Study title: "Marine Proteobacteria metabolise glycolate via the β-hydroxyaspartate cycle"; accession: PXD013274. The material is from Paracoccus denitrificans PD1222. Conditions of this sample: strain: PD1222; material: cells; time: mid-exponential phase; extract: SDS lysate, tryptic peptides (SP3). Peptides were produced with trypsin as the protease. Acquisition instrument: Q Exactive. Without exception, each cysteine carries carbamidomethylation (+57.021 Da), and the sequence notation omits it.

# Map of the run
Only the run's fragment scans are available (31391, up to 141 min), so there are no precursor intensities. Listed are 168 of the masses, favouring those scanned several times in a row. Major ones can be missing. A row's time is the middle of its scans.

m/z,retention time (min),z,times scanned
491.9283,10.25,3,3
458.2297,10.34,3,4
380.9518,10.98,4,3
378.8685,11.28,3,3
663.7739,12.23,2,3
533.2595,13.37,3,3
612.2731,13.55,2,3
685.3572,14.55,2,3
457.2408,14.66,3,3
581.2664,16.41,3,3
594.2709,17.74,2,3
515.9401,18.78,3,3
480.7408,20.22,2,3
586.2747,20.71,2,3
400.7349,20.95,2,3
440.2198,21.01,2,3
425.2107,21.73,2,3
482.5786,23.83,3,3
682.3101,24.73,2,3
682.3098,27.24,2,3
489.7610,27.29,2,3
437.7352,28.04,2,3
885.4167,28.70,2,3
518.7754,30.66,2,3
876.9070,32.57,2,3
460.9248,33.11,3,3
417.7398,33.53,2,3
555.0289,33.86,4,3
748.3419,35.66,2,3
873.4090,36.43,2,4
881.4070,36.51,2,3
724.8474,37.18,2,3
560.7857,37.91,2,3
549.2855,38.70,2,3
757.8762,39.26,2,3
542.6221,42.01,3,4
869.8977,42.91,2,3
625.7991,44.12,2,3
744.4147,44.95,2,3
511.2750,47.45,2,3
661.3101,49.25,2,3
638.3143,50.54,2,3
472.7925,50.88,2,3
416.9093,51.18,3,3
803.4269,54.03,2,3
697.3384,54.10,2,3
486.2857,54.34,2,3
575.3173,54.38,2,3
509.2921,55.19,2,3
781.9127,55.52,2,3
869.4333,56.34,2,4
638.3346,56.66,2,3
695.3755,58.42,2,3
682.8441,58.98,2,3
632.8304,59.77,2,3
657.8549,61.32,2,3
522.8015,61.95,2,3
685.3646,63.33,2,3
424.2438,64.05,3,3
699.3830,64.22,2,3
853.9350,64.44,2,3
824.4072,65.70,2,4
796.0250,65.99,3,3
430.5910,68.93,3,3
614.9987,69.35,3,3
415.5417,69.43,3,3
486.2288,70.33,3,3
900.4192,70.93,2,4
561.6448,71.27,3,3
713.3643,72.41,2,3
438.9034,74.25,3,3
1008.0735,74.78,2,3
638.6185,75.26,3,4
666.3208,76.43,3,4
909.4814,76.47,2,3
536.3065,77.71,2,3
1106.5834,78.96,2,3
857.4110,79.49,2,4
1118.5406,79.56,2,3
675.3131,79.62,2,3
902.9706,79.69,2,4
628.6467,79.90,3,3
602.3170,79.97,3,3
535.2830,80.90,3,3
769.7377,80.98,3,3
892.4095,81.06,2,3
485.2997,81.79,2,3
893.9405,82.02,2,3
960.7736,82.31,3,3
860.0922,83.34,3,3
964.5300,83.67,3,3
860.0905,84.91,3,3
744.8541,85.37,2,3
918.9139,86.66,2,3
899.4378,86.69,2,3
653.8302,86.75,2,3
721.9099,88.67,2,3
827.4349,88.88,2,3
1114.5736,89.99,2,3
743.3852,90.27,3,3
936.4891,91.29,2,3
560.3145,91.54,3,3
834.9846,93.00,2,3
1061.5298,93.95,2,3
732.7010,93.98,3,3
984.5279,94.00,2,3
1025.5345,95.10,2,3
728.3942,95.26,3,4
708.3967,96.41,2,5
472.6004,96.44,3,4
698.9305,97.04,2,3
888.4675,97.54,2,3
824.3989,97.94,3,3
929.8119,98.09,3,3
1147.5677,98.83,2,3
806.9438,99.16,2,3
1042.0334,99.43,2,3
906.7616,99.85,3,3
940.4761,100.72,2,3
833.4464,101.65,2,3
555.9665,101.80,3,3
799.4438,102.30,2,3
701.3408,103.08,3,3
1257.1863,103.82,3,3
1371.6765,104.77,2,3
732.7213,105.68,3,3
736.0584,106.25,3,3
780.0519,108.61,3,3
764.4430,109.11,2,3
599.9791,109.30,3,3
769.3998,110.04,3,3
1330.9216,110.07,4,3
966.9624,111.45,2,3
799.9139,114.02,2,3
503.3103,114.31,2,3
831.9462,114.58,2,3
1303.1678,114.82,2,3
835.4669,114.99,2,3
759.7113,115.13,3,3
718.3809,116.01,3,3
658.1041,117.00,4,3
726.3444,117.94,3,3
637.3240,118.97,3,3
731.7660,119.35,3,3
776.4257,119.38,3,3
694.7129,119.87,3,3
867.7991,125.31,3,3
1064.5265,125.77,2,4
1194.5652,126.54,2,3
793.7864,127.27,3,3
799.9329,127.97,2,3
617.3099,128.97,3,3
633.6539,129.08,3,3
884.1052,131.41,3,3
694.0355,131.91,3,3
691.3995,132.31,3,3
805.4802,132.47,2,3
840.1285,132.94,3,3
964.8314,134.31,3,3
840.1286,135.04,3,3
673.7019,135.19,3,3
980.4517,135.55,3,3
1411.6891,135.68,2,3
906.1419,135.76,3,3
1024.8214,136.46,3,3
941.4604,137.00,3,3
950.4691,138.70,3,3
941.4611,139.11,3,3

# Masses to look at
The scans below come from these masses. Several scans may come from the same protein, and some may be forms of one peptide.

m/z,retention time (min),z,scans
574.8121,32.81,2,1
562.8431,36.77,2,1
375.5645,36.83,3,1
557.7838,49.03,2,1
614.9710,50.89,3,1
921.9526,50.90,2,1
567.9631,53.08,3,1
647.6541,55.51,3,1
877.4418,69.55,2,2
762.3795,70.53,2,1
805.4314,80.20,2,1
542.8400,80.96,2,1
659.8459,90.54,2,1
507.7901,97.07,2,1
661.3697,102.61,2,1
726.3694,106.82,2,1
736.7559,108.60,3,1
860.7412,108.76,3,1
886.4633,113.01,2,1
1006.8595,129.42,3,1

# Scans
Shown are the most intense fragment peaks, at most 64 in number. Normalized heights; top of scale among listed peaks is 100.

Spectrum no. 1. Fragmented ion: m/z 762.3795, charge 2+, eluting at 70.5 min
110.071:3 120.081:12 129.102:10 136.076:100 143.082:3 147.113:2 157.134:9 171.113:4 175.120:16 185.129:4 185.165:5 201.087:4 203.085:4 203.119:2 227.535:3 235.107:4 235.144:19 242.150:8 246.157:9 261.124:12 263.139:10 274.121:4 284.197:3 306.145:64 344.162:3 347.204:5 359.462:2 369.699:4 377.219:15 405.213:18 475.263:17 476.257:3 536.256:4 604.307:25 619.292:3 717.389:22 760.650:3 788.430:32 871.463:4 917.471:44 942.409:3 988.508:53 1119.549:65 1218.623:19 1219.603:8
Best candidate: AAYVMAEALEQTAR
P(correct): 99%
Source protein: Deoxyuridine 5'-triphosphate nucleotidohydrolase (dut, A1B3E5)
Interpreted peaks:
ion	m/z
imm. Y	136.076
y10	1119.549
b3	306.145
y9	988.508
y8	917.471
y7	788.430
y5	604.307
y6	717.389
int YV-CO	235.144
y11	1218.623
b4	405.213
y4	475.263
y1	175.120
a4	377.219
int YV	263.139
y2	246.157
int AL-CO	157.134
y3	347.204
int MA	203.085
int AY	235.107
b5	536.256
int AL	185.129
int AE	201.087
b2	143.082

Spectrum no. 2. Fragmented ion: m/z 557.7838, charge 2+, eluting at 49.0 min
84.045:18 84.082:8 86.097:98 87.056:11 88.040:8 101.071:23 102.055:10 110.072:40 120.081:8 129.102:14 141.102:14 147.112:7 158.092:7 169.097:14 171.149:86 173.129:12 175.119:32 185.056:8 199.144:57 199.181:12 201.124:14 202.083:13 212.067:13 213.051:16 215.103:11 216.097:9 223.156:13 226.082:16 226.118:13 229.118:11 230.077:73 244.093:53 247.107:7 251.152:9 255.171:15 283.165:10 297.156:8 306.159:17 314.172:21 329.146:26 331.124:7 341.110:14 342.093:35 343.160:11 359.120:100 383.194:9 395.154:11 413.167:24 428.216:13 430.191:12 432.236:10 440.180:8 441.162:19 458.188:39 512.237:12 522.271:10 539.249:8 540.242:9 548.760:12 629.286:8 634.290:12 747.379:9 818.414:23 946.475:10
Best candidate: APQALSDWAR
P(correct): 99%
Source protein: Iron-containing alcohol dehydrogenase (Pden_2617, A1B5B0)
Interpreted peaks:
ion	m/z
imm. L/I	86.097
y1	175.119
y7	818.414
imm. Q	101.071
imm. Q-NH3	84.045
a2	141.102
b2	169.097
y5	634.290
y3	432.236
y9^2+	522.271
y8	946.475
y6	747.379
imm. D	88.040
b3	297.156
y1-NH3	158.092

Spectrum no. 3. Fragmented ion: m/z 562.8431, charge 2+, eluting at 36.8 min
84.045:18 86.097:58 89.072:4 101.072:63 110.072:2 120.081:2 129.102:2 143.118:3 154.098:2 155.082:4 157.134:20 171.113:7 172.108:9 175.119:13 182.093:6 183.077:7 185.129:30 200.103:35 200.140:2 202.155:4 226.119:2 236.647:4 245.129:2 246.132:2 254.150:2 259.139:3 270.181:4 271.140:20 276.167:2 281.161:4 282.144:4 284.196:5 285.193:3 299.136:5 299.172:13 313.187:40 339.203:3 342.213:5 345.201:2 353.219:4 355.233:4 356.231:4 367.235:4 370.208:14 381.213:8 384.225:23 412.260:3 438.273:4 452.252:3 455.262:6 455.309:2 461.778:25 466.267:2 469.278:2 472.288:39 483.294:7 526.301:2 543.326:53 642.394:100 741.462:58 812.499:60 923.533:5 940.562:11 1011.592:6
Best candidate: IAQAVVAPVTR
P(correct): 99%
Source protein: Deoxyuridine 5'-triphosphate nucleotidohydrolase (dut, A1B3E5)
Interpreted peaks:
ion	m/z
y6	642.394
imm. Q	101.072
y8	812.499
y7	741.462
imm. L/I	86.097
y5	543.326
b3	313.187
y4	472.288
int AQ	200.103
b2	185.129
y9-H2O^2+	461.778
b4	384.225
a2	157.134
int AQA	271.140
imm. Q-NH3	84.045
int AQAV	370.208
int QAV	299.172
y1	175.119
y9	940.562
int AQ-CO	172.108
b5	483.294
int AV	171.113
y4-NH3	455.262
y10	1011.592
y9-NH3	923.533
a4	356.231
int VVAP	367.235
int AVV	270.181
y2-NH3	259.139
a3	285.193
int AV-CO	143.118
y2	276.167
y5-NH3	526.301
b5-NH3	466.267

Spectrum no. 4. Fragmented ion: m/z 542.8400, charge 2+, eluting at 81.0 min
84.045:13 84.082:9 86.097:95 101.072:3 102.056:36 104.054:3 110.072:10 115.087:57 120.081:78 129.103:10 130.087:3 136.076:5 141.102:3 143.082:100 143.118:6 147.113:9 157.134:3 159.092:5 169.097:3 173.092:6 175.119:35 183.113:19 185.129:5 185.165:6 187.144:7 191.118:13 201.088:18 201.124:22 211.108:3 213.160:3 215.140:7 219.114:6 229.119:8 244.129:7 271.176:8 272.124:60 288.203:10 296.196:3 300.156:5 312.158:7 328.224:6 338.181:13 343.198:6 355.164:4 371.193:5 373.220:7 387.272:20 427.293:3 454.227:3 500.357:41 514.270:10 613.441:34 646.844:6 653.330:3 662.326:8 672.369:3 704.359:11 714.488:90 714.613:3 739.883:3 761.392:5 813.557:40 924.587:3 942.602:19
Best candidate: AAEVTILVLR
P(correct): 99%
Source protein: Deoxyuridine 5'-triphosphate nucleotidohydrolase (dut, A1B3E5)
Interpreted peaks:
ion	m/z
b2	143.082
imm. L/I	86.097
y6	714.488
b3	272.124
a2	115.087
y4	500.357
y7	813.557
imm. E	102.056
y1	175.119
y5	613.441
int VT	201.124
y3	387.272
int VT-H2O	183.113
y8	942.602
int AE	201.088
imm. E-H2O	84.045
y2	288.203
y2-NH3	271.176
int EV	229.119
int TI-CO	187.144
a3	244.129
int TI	215.140
int AE-CO	173.092
int TIL	328.224
int LV-CO	185.165
a4	343.198
b4	371.193
int AEV	300.156
b5-H2O	454.227
int LV	213.160
int EV-H2O	211.108
y8-H2O	924.587
int VTIL	427.293

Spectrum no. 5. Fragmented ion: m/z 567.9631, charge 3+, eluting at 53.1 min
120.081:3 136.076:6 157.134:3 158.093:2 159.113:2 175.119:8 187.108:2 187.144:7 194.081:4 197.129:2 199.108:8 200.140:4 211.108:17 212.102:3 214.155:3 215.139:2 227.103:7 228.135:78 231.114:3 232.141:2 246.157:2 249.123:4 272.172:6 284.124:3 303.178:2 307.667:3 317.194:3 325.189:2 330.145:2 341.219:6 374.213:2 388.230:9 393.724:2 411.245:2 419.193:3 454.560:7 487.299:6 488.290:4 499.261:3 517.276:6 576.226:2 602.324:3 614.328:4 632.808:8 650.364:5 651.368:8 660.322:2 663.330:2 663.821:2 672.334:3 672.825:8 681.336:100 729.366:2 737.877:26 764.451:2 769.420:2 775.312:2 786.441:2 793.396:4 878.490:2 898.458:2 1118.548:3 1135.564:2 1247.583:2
Best candidate: VQIPEGYEMQVRPR
P(correct): 99%
Source protein: Deoxyuridine 5'-triphosphate nucleotidohydrolase (dut, A1B3E5)
Interpreted peaks:
ion	m/z
y11^2+	681.336
b2	228.135
y12^2+	737.877
b2-NH3	211.108
y10^2+	632.808
int PE-CO	199.108
y11-NH3^2+	672.825
y1	175.119
int PE	227.103
y11^3+	454.560
imm. Y	136.076
y2	272.172
b3	341.219
a2	200.140
y13-NH3^2+	793.396
y11-H2O^2+	672.334
int PEG	284.124
y9-NH3	1118.548
y6^2+	393.724
y6	786.441
y6-NH3	769.420
y12-NH3^2+	729.366
y1-NH3	158.093
y3-NH3	411.245
y10-NH3	1247.583
y7-NH3	898.458
y9	1135.564

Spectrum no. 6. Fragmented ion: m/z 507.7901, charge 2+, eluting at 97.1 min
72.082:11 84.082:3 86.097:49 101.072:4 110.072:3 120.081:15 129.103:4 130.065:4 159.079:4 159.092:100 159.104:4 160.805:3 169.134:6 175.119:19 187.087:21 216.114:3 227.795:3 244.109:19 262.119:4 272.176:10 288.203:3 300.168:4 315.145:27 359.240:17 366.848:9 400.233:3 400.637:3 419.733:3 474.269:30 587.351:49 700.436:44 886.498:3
Best candidate: AGWLLDALR
P(correct): 99%
Source protein: Iron-containing alcohol dehydrogenase (Pden_2617, A1B5B0)
Interpreted peaks:
ion	m/z
imm. W	159.092
y5	587.351
imm. L/I	86.097
y6	700.436
y4	474.269
b3	315.145
y1	175.119
int GW	244.109
y3	359.240
a2	101.072
y2	288.203
int GW-CO	216.114

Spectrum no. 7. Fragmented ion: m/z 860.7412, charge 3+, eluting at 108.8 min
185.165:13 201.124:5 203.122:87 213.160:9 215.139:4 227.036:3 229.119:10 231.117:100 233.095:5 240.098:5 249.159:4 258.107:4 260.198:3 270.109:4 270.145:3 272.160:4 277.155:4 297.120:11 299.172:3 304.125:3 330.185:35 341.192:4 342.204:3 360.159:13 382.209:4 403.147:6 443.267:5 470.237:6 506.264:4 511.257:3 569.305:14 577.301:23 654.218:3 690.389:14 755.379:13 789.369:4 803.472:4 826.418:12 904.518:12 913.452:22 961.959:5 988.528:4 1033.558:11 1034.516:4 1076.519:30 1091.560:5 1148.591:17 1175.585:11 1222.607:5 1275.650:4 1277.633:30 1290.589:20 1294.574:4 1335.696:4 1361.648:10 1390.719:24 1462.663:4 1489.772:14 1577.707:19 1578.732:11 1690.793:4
Best candidate: MVEQGLTMIDTADVYSAWVEGHK
P(correct): 99%
Source protein: Aldo/keto reductase (Pden_5044, A1BC60)
Interpreted peaks:
ion	m/z
b2	231.117
a2	203.122
y9	1076.519
y8	913.452
b12	1290.589
y14	1577.707
y5	569.305
y6	755.379
b3	360.159
y7	826.418
y10	1175.585
int VE	229.119
y12	1361.648
int DTAD	403.147
y4	470.237
int TM	233.095
int EQ-H2O	240.098
int VE-CO	201.124
y17^2+	961.959
int EQ	258.107
y3	341.192
int LT	215.139
y15	1690.793
int GLT	272.160
y14^2+	789.369
int QGL	299.172

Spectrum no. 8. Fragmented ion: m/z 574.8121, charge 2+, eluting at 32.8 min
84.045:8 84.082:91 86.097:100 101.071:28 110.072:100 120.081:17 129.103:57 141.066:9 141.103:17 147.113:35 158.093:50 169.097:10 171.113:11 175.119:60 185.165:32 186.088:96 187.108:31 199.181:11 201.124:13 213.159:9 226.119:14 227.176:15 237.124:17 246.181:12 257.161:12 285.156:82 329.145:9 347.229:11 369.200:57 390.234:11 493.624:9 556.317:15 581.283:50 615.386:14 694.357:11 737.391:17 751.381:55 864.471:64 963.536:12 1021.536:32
Best candidate: NAVIGLPDHGR
P(correct): 99%
Source protein: Iron-containing alcohol dehydrogenase (Pden_2617, A1B5B0)
Interpreted peaks:
ion	m/z
imm. H	110.072
imm. L/I	86.097
b2	186.088
b3	285.156
y8	864.471
y1	175.119
y3	369.200
y7	751.381
y5	581.283
a2	158.093
int VI-CO	185.165
y9	963.536
a3	257.161
int AV	171.113
int VI	213.159

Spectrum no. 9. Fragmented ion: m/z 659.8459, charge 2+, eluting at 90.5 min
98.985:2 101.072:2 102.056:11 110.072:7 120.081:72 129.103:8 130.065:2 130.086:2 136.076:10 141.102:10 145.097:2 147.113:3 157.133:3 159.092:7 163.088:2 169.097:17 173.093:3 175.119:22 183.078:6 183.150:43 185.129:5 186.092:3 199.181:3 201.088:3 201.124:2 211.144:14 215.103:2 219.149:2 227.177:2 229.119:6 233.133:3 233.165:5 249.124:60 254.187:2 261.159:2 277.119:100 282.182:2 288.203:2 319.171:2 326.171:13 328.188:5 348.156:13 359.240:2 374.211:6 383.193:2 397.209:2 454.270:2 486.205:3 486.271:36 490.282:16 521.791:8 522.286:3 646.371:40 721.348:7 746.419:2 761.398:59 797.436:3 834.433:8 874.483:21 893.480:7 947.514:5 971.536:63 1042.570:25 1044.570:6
Best candidate: FEAPIDGVMALR
P(correct): 99%
Source protein: Formylmethanofuran dehydrogenase subunit E domain-containing protein (Pden_4171, A1B9P1)
Interpreted peaks:
ion	m/z
b2	277.119
imm. F	120.081
y9	971.536
a2	249.124
y7	761.398
int PI-CO	183.150
y6	646.371
y9^2+	486.271
y10	1042.570
y1	175.119
y8	874.483
int AP	169.097
y4	490.282
int PI	211.144
b3	348.156
int PID	326.171
imm. E	102.056
int AP-CO	141.102
y10^2+	521.791
int ID	229.119
int EA-H2O	183.078
int AL	185.129
int EA-CO	173.093
int EA	201.088
int AL-CO	157.133
int API	282.182
int PIDG	383.193
int APID	397.209
y3	359.240
y2	288.203
int ID-CO	201.124

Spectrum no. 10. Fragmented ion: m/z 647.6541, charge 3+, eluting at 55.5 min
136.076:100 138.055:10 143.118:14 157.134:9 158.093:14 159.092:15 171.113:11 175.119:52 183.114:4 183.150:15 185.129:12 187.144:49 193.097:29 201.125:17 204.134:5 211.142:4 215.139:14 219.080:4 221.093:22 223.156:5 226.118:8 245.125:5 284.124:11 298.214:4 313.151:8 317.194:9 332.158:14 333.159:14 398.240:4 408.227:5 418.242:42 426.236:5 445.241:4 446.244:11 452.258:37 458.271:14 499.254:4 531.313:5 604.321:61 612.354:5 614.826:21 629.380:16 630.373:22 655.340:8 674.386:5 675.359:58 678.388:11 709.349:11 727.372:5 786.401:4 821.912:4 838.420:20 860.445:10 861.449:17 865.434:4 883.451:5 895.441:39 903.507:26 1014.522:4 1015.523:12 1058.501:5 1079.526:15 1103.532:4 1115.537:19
Best candidate: EVKPGESVGYGYAWTAAR
P(correct): 90%
Interpreted peaks:
ion	m/z
imm. Y	136.076
y5	604.321
y6	675.359
y1	175.119
y4	418.242
y8	895.441
int GY-CO	193.097
int GY	221.093
y7	838.420
y10	1115.537
a2	201.125
imm. W	159.092
y1-NH3	158.093
int PGE	284.124
b7-H2O	709.349
y3	317.194
b9	883.451
y9	1058.501
b7	727.372
b11	1103.532
b9-H2O	865.434

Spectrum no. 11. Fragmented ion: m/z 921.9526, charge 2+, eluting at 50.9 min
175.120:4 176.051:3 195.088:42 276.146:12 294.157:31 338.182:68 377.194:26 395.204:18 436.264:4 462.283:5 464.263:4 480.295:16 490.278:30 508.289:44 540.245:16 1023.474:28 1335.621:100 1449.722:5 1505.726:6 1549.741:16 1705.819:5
Best candidate: HGVTLPNTPGTIDSDYR
P(correct): 99%
Source protein: Deoxyuridine 5'-triphosphate nucleotidohydrolase (dut, A1B3E5)
Interpreted peaks:
ion	m/z
y12	1335.621
y2	338.182
b5	508.289
b2	195.088
b3	294.157
b5-H2O	490.278
y9	1023.474
b4-H2O	377.194
b4	395.204
a5	480.295
y14	1549.741
y4	540.245
b3-H2O	276.146
b15	1505.726
y1	175.120

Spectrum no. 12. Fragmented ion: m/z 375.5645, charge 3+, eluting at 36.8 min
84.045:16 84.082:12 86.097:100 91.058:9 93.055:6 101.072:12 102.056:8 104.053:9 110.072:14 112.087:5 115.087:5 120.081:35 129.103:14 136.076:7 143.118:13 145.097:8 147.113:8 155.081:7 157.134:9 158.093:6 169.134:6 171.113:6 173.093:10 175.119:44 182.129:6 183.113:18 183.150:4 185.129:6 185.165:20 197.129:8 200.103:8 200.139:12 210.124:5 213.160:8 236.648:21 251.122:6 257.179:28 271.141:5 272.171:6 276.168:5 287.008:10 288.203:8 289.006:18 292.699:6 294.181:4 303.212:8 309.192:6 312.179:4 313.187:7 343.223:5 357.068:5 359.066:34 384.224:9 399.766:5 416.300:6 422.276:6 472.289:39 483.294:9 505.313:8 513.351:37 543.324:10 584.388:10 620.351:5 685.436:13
The same neutral mass as scan 3, in a different charge state and at about the same time. Recurring here: that scan's b2, b3, b4, b5, y1, y2, y4 and y5.
Best candidate: IAQAVVAPVTR
P(correct): 99%
Source protein: Deoxyuridine 5'-triphosphate nucleotidohydrolase (dut, A1B3E5)
Interpreted peaks:
ion	m/z
imm. L/I	86.097
y1	175.119
y4	472.289
y4^2+	236.648
imm. Q-NH3	84.045
imm. Q	101.072
y5	543.324
b4	384.224
a2	157.134
b5	483.294
b3	313.187
y1-NH3	158.093
b2	185.129
int AQA	271.141
y2	276.168
imm. R-NH3	112.087

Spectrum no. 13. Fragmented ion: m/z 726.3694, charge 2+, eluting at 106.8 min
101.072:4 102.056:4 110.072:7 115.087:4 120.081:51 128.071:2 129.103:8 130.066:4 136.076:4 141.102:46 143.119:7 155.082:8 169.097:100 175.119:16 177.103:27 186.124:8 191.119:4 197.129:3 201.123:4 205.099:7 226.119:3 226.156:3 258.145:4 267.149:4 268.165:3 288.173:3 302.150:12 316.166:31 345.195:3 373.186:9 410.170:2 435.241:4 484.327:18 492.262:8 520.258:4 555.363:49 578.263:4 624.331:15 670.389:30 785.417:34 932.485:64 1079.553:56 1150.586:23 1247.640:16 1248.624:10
Best candidate: GFPAFFDDAPVIR
P(correct): 99%
Source protein: Formylmethanofuran dehydrogenase subunit E domain-containing protein (Pden_4171, A1B9P1)
Interpreted peaks:
ion	m/z
int PA	169.097
y8	932.485
y9	1079.553
imm. F	120.081
y5	555.363
int PA-CO	141.102
y7	785.417
int FPA	316.166
y6	670.389
a2	177.103
y10	1150.586
y4	484.327
y11	1247.640
y1	175.119
y11^2+	624.331
b3	302.150
b4	373.186
a5	492.262
b2	205.099
int PAFFD	578.263
b5	520.258
a4	345.195
int APV	268.165
int PV	197.129
int FFD	410.170

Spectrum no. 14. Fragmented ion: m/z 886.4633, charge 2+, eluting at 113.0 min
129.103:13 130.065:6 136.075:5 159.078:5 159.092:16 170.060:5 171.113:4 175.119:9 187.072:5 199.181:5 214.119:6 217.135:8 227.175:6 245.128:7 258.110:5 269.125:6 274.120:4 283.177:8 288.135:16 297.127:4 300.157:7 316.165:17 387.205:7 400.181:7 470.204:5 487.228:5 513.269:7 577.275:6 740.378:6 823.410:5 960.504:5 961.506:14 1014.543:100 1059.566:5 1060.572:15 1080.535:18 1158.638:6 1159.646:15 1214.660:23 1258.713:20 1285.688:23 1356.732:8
Best candidate: GNPFAASIPQLCEVLR
P(correct): 90%
Source protein: Iron-containing alcohol dehydrogenase (Pden_2617, A1B5B0)
Interpreted peaks:
ion	m/z
y8	1014.543
y10	1214.660
y11	1285.688
int PFA	316.165
y1	175.119
y12	1356.732
int PFAA	387.205
b8-H2O	740.378
b3	269.125
b5-NH3	470.204
b5	487.228
Further peaks fit a co-eluting peptide: AAAGELVVVDSLNIAEAK [z=2] - b3 214.119, b5 400.181, b6 513.269, y9 960.504, y10 1059.566, y11 1158.638

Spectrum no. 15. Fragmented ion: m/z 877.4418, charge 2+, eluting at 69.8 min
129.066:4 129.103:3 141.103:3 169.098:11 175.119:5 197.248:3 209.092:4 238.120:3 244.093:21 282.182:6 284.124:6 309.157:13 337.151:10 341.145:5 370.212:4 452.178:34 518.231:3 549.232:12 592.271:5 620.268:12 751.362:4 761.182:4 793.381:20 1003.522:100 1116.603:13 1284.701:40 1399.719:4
Best candidate: EPGADPALPLPEYQTR
P(correct): 90%
Source protein: Deoxyuridine 5'-triphosphate nucleotidohydrolase (dut, A1B3E5)
Interpreted peaks:
ion	m/z
y8	1003.522
y11	1284.701
b5-H2O	452.178
int GAD	244.093
y6	793.381
y9	1116.603
b6-H2O	549.232
b7-H2O	620.268
int PA	169.098
b4-H2O	337.151
b3	284.124
int PAL	282.182
int PGAD	341.145
y1	175.119
b2-H2O	209.092
y12	1399.719
b8	751.362
int GA	129.066
int PA-CO	141.103

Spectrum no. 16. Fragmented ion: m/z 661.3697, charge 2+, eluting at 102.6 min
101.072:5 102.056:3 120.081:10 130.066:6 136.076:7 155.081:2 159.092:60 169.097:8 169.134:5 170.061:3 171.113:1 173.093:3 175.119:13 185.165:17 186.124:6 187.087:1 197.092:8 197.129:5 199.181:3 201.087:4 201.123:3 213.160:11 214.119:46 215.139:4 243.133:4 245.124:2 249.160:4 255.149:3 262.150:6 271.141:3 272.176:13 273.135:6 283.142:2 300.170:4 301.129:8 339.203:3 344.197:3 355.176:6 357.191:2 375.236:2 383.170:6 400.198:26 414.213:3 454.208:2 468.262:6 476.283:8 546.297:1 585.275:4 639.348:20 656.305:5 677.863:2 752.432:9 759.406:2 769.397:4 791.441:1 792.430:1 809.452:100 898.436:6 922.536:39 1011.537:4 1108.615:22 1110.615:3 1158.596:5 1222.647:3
Best candidate: VNWLGLYTLSR
P(correct): 99%
Source protein: Transport permease protein (Pden_2042, A1B3P0)
Interpreted peaks:
ion	m/z
y7	809.452
imm. W	159.092
b2	214.119
y8	922.536
b3	400.198
y9	1108.615
y5	639.348
y1	175.119
int WL-CO	272.176
y6	752.432
b2-NH3	197.092
y4	476.283
int NW	301.129
imm. Y	136.076
a2	186.124
y2	262.150
int NW-CO	273.135
b3-NH3	383.170
int TL-H2O	197.129
int TL	215.139
int WL	300.170
int NWL	414.213
int LS	201.123
y2-NH3	245.124
y3	375.236
int WLG	357.191
y9-NH3^2+	546.297
y7-H2O	791.441
int LG	171.113
y7-NH3	792.430

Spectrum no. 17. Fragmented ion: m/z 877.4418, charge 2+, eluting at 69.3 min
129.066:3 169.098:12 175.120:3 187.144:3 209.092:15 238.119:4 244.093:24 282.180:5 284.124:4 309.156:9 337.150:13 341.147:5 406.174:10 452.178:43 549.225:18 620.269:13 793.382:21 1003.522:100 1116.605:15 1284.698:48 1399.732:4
Same precursor as scan 15. The peaks in common include that scan's b3, y1, y6, y8, y9, y11 and y12.
Best candidate: EPGADPALPLPEYQTR
P(correct): 90%
Source protein: Deoxyuridine 5'-triphosphate nucleotidohydrolase (dut, A1B3E5)
Interpreted peaks:
ion	m/z
y8	1003.522
y11	1284.698
b5-H2O	452.178
int GAD	244.093
y6	793.382
y9	1116.605
b2-H2O	209.092
b7-H2O	620.269
b4-H2O	337.150
int PA	169.098
int PAL	282.180
int PGAD	341.147
y12	1399.732
b3	284.124
y1	175.120
int GA	129.066

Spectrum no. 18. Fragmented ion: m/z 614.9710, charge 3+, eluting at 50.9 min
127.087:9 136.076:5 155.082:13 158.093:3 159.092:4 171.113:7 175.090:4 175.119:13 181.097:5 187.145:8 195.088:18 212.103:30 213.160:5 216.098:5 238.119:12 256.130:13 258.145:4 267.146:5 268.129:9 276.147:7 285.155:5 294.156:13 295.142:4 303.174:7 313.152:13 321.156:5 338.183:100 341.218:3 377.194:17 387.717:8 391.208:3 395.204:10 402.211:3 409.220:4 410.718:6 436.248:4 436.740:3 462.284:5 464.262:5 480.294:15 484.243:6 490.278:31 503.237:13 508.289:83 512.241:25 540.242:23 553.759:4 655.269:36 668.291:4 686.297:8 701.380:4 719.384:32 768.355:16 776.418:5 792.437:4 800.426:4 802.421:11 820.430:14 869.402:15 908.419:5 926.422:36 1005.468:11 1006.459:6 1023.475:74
Same neutral mass as scan 11, at another charge and at about the same time. Recurring here: that scan's b2, b3, b4, b5, y1, y2, y4 and y9.
Best candidate: HGVTLPNTPGTIDSDYR
P(correct): 99%
Source protein: Deoxyuridine 5'-triphosphate nucleotidohydrolase (dut, A1B3E5)
Interpreted peaks:
ion	m/z
y2	338.183
b5	508.289
y9	1023.475
y5	655.269
y8	926.422
b7	719.384
b5-H2O	490.278
int PN	212.103
y9^2+	512.241
y4	540.242
b2	195.088
b4-H2O	377.194
y6	768.355
y7	869.402
a5	480.294
b8	820.430
int PG	155.082
b3	294.156
y9-H2O^2+	503.237
int TPG	256.130
int PNT	313.152
y1	175.119
int TPG-H2O	238.119
y9-H2O	1005.468
b8-H2O	802.421
b4	395.204
int PG-CO	127.087
b6^2+	303.174
b3-H2O	276.147
b8^2+	410.718
int PGTID	484.243
int NT	216.098
imm. Y	136.076
y8-H2O	908.419
y2-NH3	321.156
b7-H2O	701.380
a8	792.437
y10-H2O^2+	553.759
int GVT	258.145
int PNT-H2O	295.142
y1-NH3	158.093

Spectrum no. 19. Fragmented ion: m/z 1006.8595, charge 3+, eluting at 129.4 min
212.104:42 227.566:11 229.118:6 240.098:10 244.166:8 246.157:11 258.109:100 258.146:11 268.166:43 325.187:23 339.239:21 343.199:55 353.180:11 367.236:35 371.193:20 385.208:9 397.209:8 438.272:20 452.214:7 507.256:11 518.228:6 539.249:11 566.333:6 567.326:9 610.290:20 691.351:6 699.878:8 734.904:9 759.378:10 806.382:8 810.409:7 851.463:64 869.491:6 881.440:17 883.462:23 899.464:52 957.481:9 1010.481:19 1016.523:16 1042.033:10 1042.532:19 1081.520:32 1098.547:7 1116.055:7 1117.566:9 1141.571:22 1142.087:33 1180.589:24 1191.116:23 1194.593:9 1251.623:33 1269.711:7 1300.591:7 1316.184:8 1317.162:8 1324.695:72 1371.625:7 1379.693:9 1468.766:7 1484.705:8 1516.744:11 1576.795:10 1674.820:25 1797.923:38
Best candidate: EAGLPGLVAQGLDPALHQAVAEASLASSSMK
P(correct): 99%
Source protein: Iron-containing alcohol dehydrogenase (Pden_2617, A1B5B0)
Interpreted peaks:
ion	m/z
b3	258.109
y27^2+	1324.695
a4	343.199
y18^2+	899.464
int GLP	268.166
y18	1797.923
int PGLV	367.236
y13	1251.623
y11	1081.520
y12	1180.589
int GLPG	325.187
y24^2+	1191.116
y23^2+	1141.571
y6	610.290
int PGLVA	438.272
b4	371.193
y21^2+ iso1	1042.532
y10	1010.481
y9	881.440
y5	539.249
b6-H2O	507.256
b4-H2O	353.180
y15	1516.744
b3-H2O	240.098
y21^2+	1042.033
y14	1379.693
y27-NH3^2+	1316.184
int LDPA	397.209
y8	810.409
y4	452.214
int PGLVAQ	566.333
int LD	229.118

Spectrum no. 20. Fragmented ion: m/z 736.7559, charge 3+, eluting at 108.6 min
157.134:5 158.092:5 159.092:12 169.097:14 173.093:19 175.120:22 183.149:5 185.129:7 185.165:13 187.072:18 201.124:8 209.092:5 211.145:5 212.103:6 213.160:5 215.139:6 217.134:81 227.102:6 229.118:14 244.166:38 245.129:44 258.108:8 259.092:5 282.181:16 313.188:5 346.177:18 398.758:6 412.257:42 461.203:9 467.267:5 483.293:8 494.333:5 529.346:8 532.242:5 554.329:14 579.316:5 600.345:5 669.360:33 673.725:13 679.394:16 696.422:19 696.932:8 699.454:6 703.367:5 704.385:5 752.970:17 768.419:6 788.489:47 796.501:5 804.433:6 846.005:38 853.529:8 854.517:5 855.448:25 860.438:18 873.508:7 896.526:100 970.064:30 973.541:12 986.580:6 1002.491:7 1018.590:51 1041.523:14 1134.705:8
Best candidate: ATPFTDALTRPAIGPGLAALVR
P(correct): 99%
Source protein: Iron-containing alcohol dehydrogenase (Pden_2617, A1B5B0)
Interpreted peaks:
ion	m/z
y18^2+	896.526
int PF-CO	217.134
y20^2+	1018.590
y16^2+	788.489
int PF	245.129
y17^2+	846.005
b13-H2O^2+	669.360
y19^2+	970.064
y1	175.120
b2	173.093
int TPF	346.177
int DA	187.072
y15^2+	752.970
y20^3+	679.394
int PAI	282.181
int PA	169.097
int LV-CO	185.165
int PFTD	461.203
y12	1134.705
y5	529.346
y9	853.529
int AL	185.129
int GPG	212.103
y7	699.454
int LT	215.139
y8^2+	398.758
int PFTDA	532.242
int LV	213.160
int AL-CO	157.134
y8	796.501
y1-NH3	158.092
int GLAA	313.188

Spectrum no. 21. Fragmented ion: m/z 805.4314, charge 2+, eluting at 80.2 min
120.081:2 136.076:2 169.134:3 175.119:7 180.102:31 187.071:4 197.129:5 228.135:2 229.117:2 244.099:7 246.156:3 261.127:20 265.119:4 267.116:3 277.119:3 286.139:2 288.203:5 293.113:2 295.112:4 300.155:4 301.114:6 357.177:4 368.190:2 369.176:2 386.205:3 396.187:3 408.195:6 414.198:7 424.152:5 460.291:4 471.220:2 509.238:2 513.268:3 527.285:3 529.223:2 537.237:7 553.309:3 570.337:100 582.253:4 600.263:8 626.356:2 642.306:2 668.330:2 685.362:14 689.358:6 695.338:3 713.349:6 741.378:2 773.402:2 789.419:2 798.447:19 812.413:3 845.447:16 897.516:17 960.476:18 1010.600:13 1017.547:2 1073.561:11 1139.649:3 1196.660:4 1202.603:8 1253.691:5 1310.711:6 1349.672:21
Best candidate: ADLGGGELVLDPGQIR
P(correct): 99%
Source protein: Deoxyuridine 5'-triphosphate nucleotidohydrolase (dut, A1B3E5)
Interpreted peaks:
ion	m/z
y5	570.337
y7	798.447
y8	897.516
y6	685.362
y9	1010.600
b7	600.263
b5	414.198
y1	175.119
b8	713.349
y13	1310.711
int GGGE	301.114
y12	1253.691
y2	288.203
b3	300.155
b2	187.071
b7-H2O	582.253
b4	357.177
y11	1196.660
a5	386.205
b9	812.413
b8-H2O	695.338
y5-NH3	553.309
b5-H2O	396.187
y10	1139.649
b6	471.220
int LGG	228.135
int DL	229.117
int DLG	286.139

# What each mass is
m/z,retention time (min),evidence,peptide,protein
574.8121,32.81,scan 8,NAVIGLPDHGR,Iron-containing alcohol dehydrogenase (A1B5B0)
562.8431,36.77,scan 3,IAQAVVAPVTR,dut
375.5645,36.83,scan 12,IAQAVVAPVTR,dut
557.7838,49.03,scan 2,APQALSDWAR,Iron-containing alcohol dehydrogenase (A1B5B0)
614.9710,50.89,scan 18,HGVTLPNTPGTIDSDYR,dut
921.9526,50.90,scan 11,HGVTLPNTPGTIDSDYR,dut
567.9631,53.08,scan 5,VQIPEGYEMQVRPR,dut
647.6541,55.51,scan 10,EVKPGESVGYGYAWTAAR,-
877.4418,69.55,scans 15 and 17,EPGADPALPLPEYQTR,dut
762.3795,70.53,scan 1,AAYVMAEALEQTAR,dut
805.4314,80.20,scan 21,ADLGGGELVLDPGQIR,dut
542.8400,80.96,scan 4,AAEVTILVLR,dut
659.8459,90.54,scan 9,FEAPIDGVMALR,Formylmethanofuran dehydrogenase subunit E domain-containing protein (A1B9P1)
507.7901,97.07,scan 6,AGWLLDALR,Iron-containing alcohol dehydrogenase (A1B5B0)
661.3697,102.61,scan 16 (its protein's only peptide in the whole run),VNWLGLYTLSR,Transport permease protein (A1B3P0) (rests on one peptide)
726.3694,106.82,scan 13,GFPAFFDDAPVIR,Formylmethanofuran dehydrogenase subunit E domain-containing protein (A1B9P1)
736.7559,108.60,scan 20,ATPFTDALTRPAIGPGLAALVR,Iron-containing alcohol dehydrogenase (A1B5B0)
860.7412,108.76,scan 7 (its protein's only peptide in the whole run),MVEQGLTMIDTADVYSAWVEGHK,Aldo/keto reductase (A1BC60) (rests on one peptide)
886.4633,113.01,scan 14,GNPFAASIPQLCEVLR,Iron-containing alcohol dehydrogenase (A1B5B0)
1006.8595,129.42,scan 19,EAGLPGLVAQGLDPALHQAVAEASLASSSMK,Iron-containing alcohol dehydrogenase (A1B5B0)

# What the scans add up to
- Scans 1, 3, 4, 5, 11, 12, 15, 17, 18 and 21: 7 peptides of Deoxyuridine 5'-triphosphate nucleotidohydrolase (dut, A1B3E5). These scans cover residues 2-27, 36-51, 59-72, 79-95 and 118-142 of its 153 residues.
- Scans 2, 6, 8, 14, 19 and 20: 6 peptides of Iron-containing alcohol dehydrogenase (Pden_2617, A1B5B0). These scans cover residues 44-52, 148-158, 207-228 and 318-374 of its 377 residues.
- Scans 9 and 13: 2 peptides of Formylmethanofuran dehydrogenase subunit E domain-containing protein (Pden_4171, A1B9P1). These scans cover residues 2-14 and 123-134 of its 206 residues.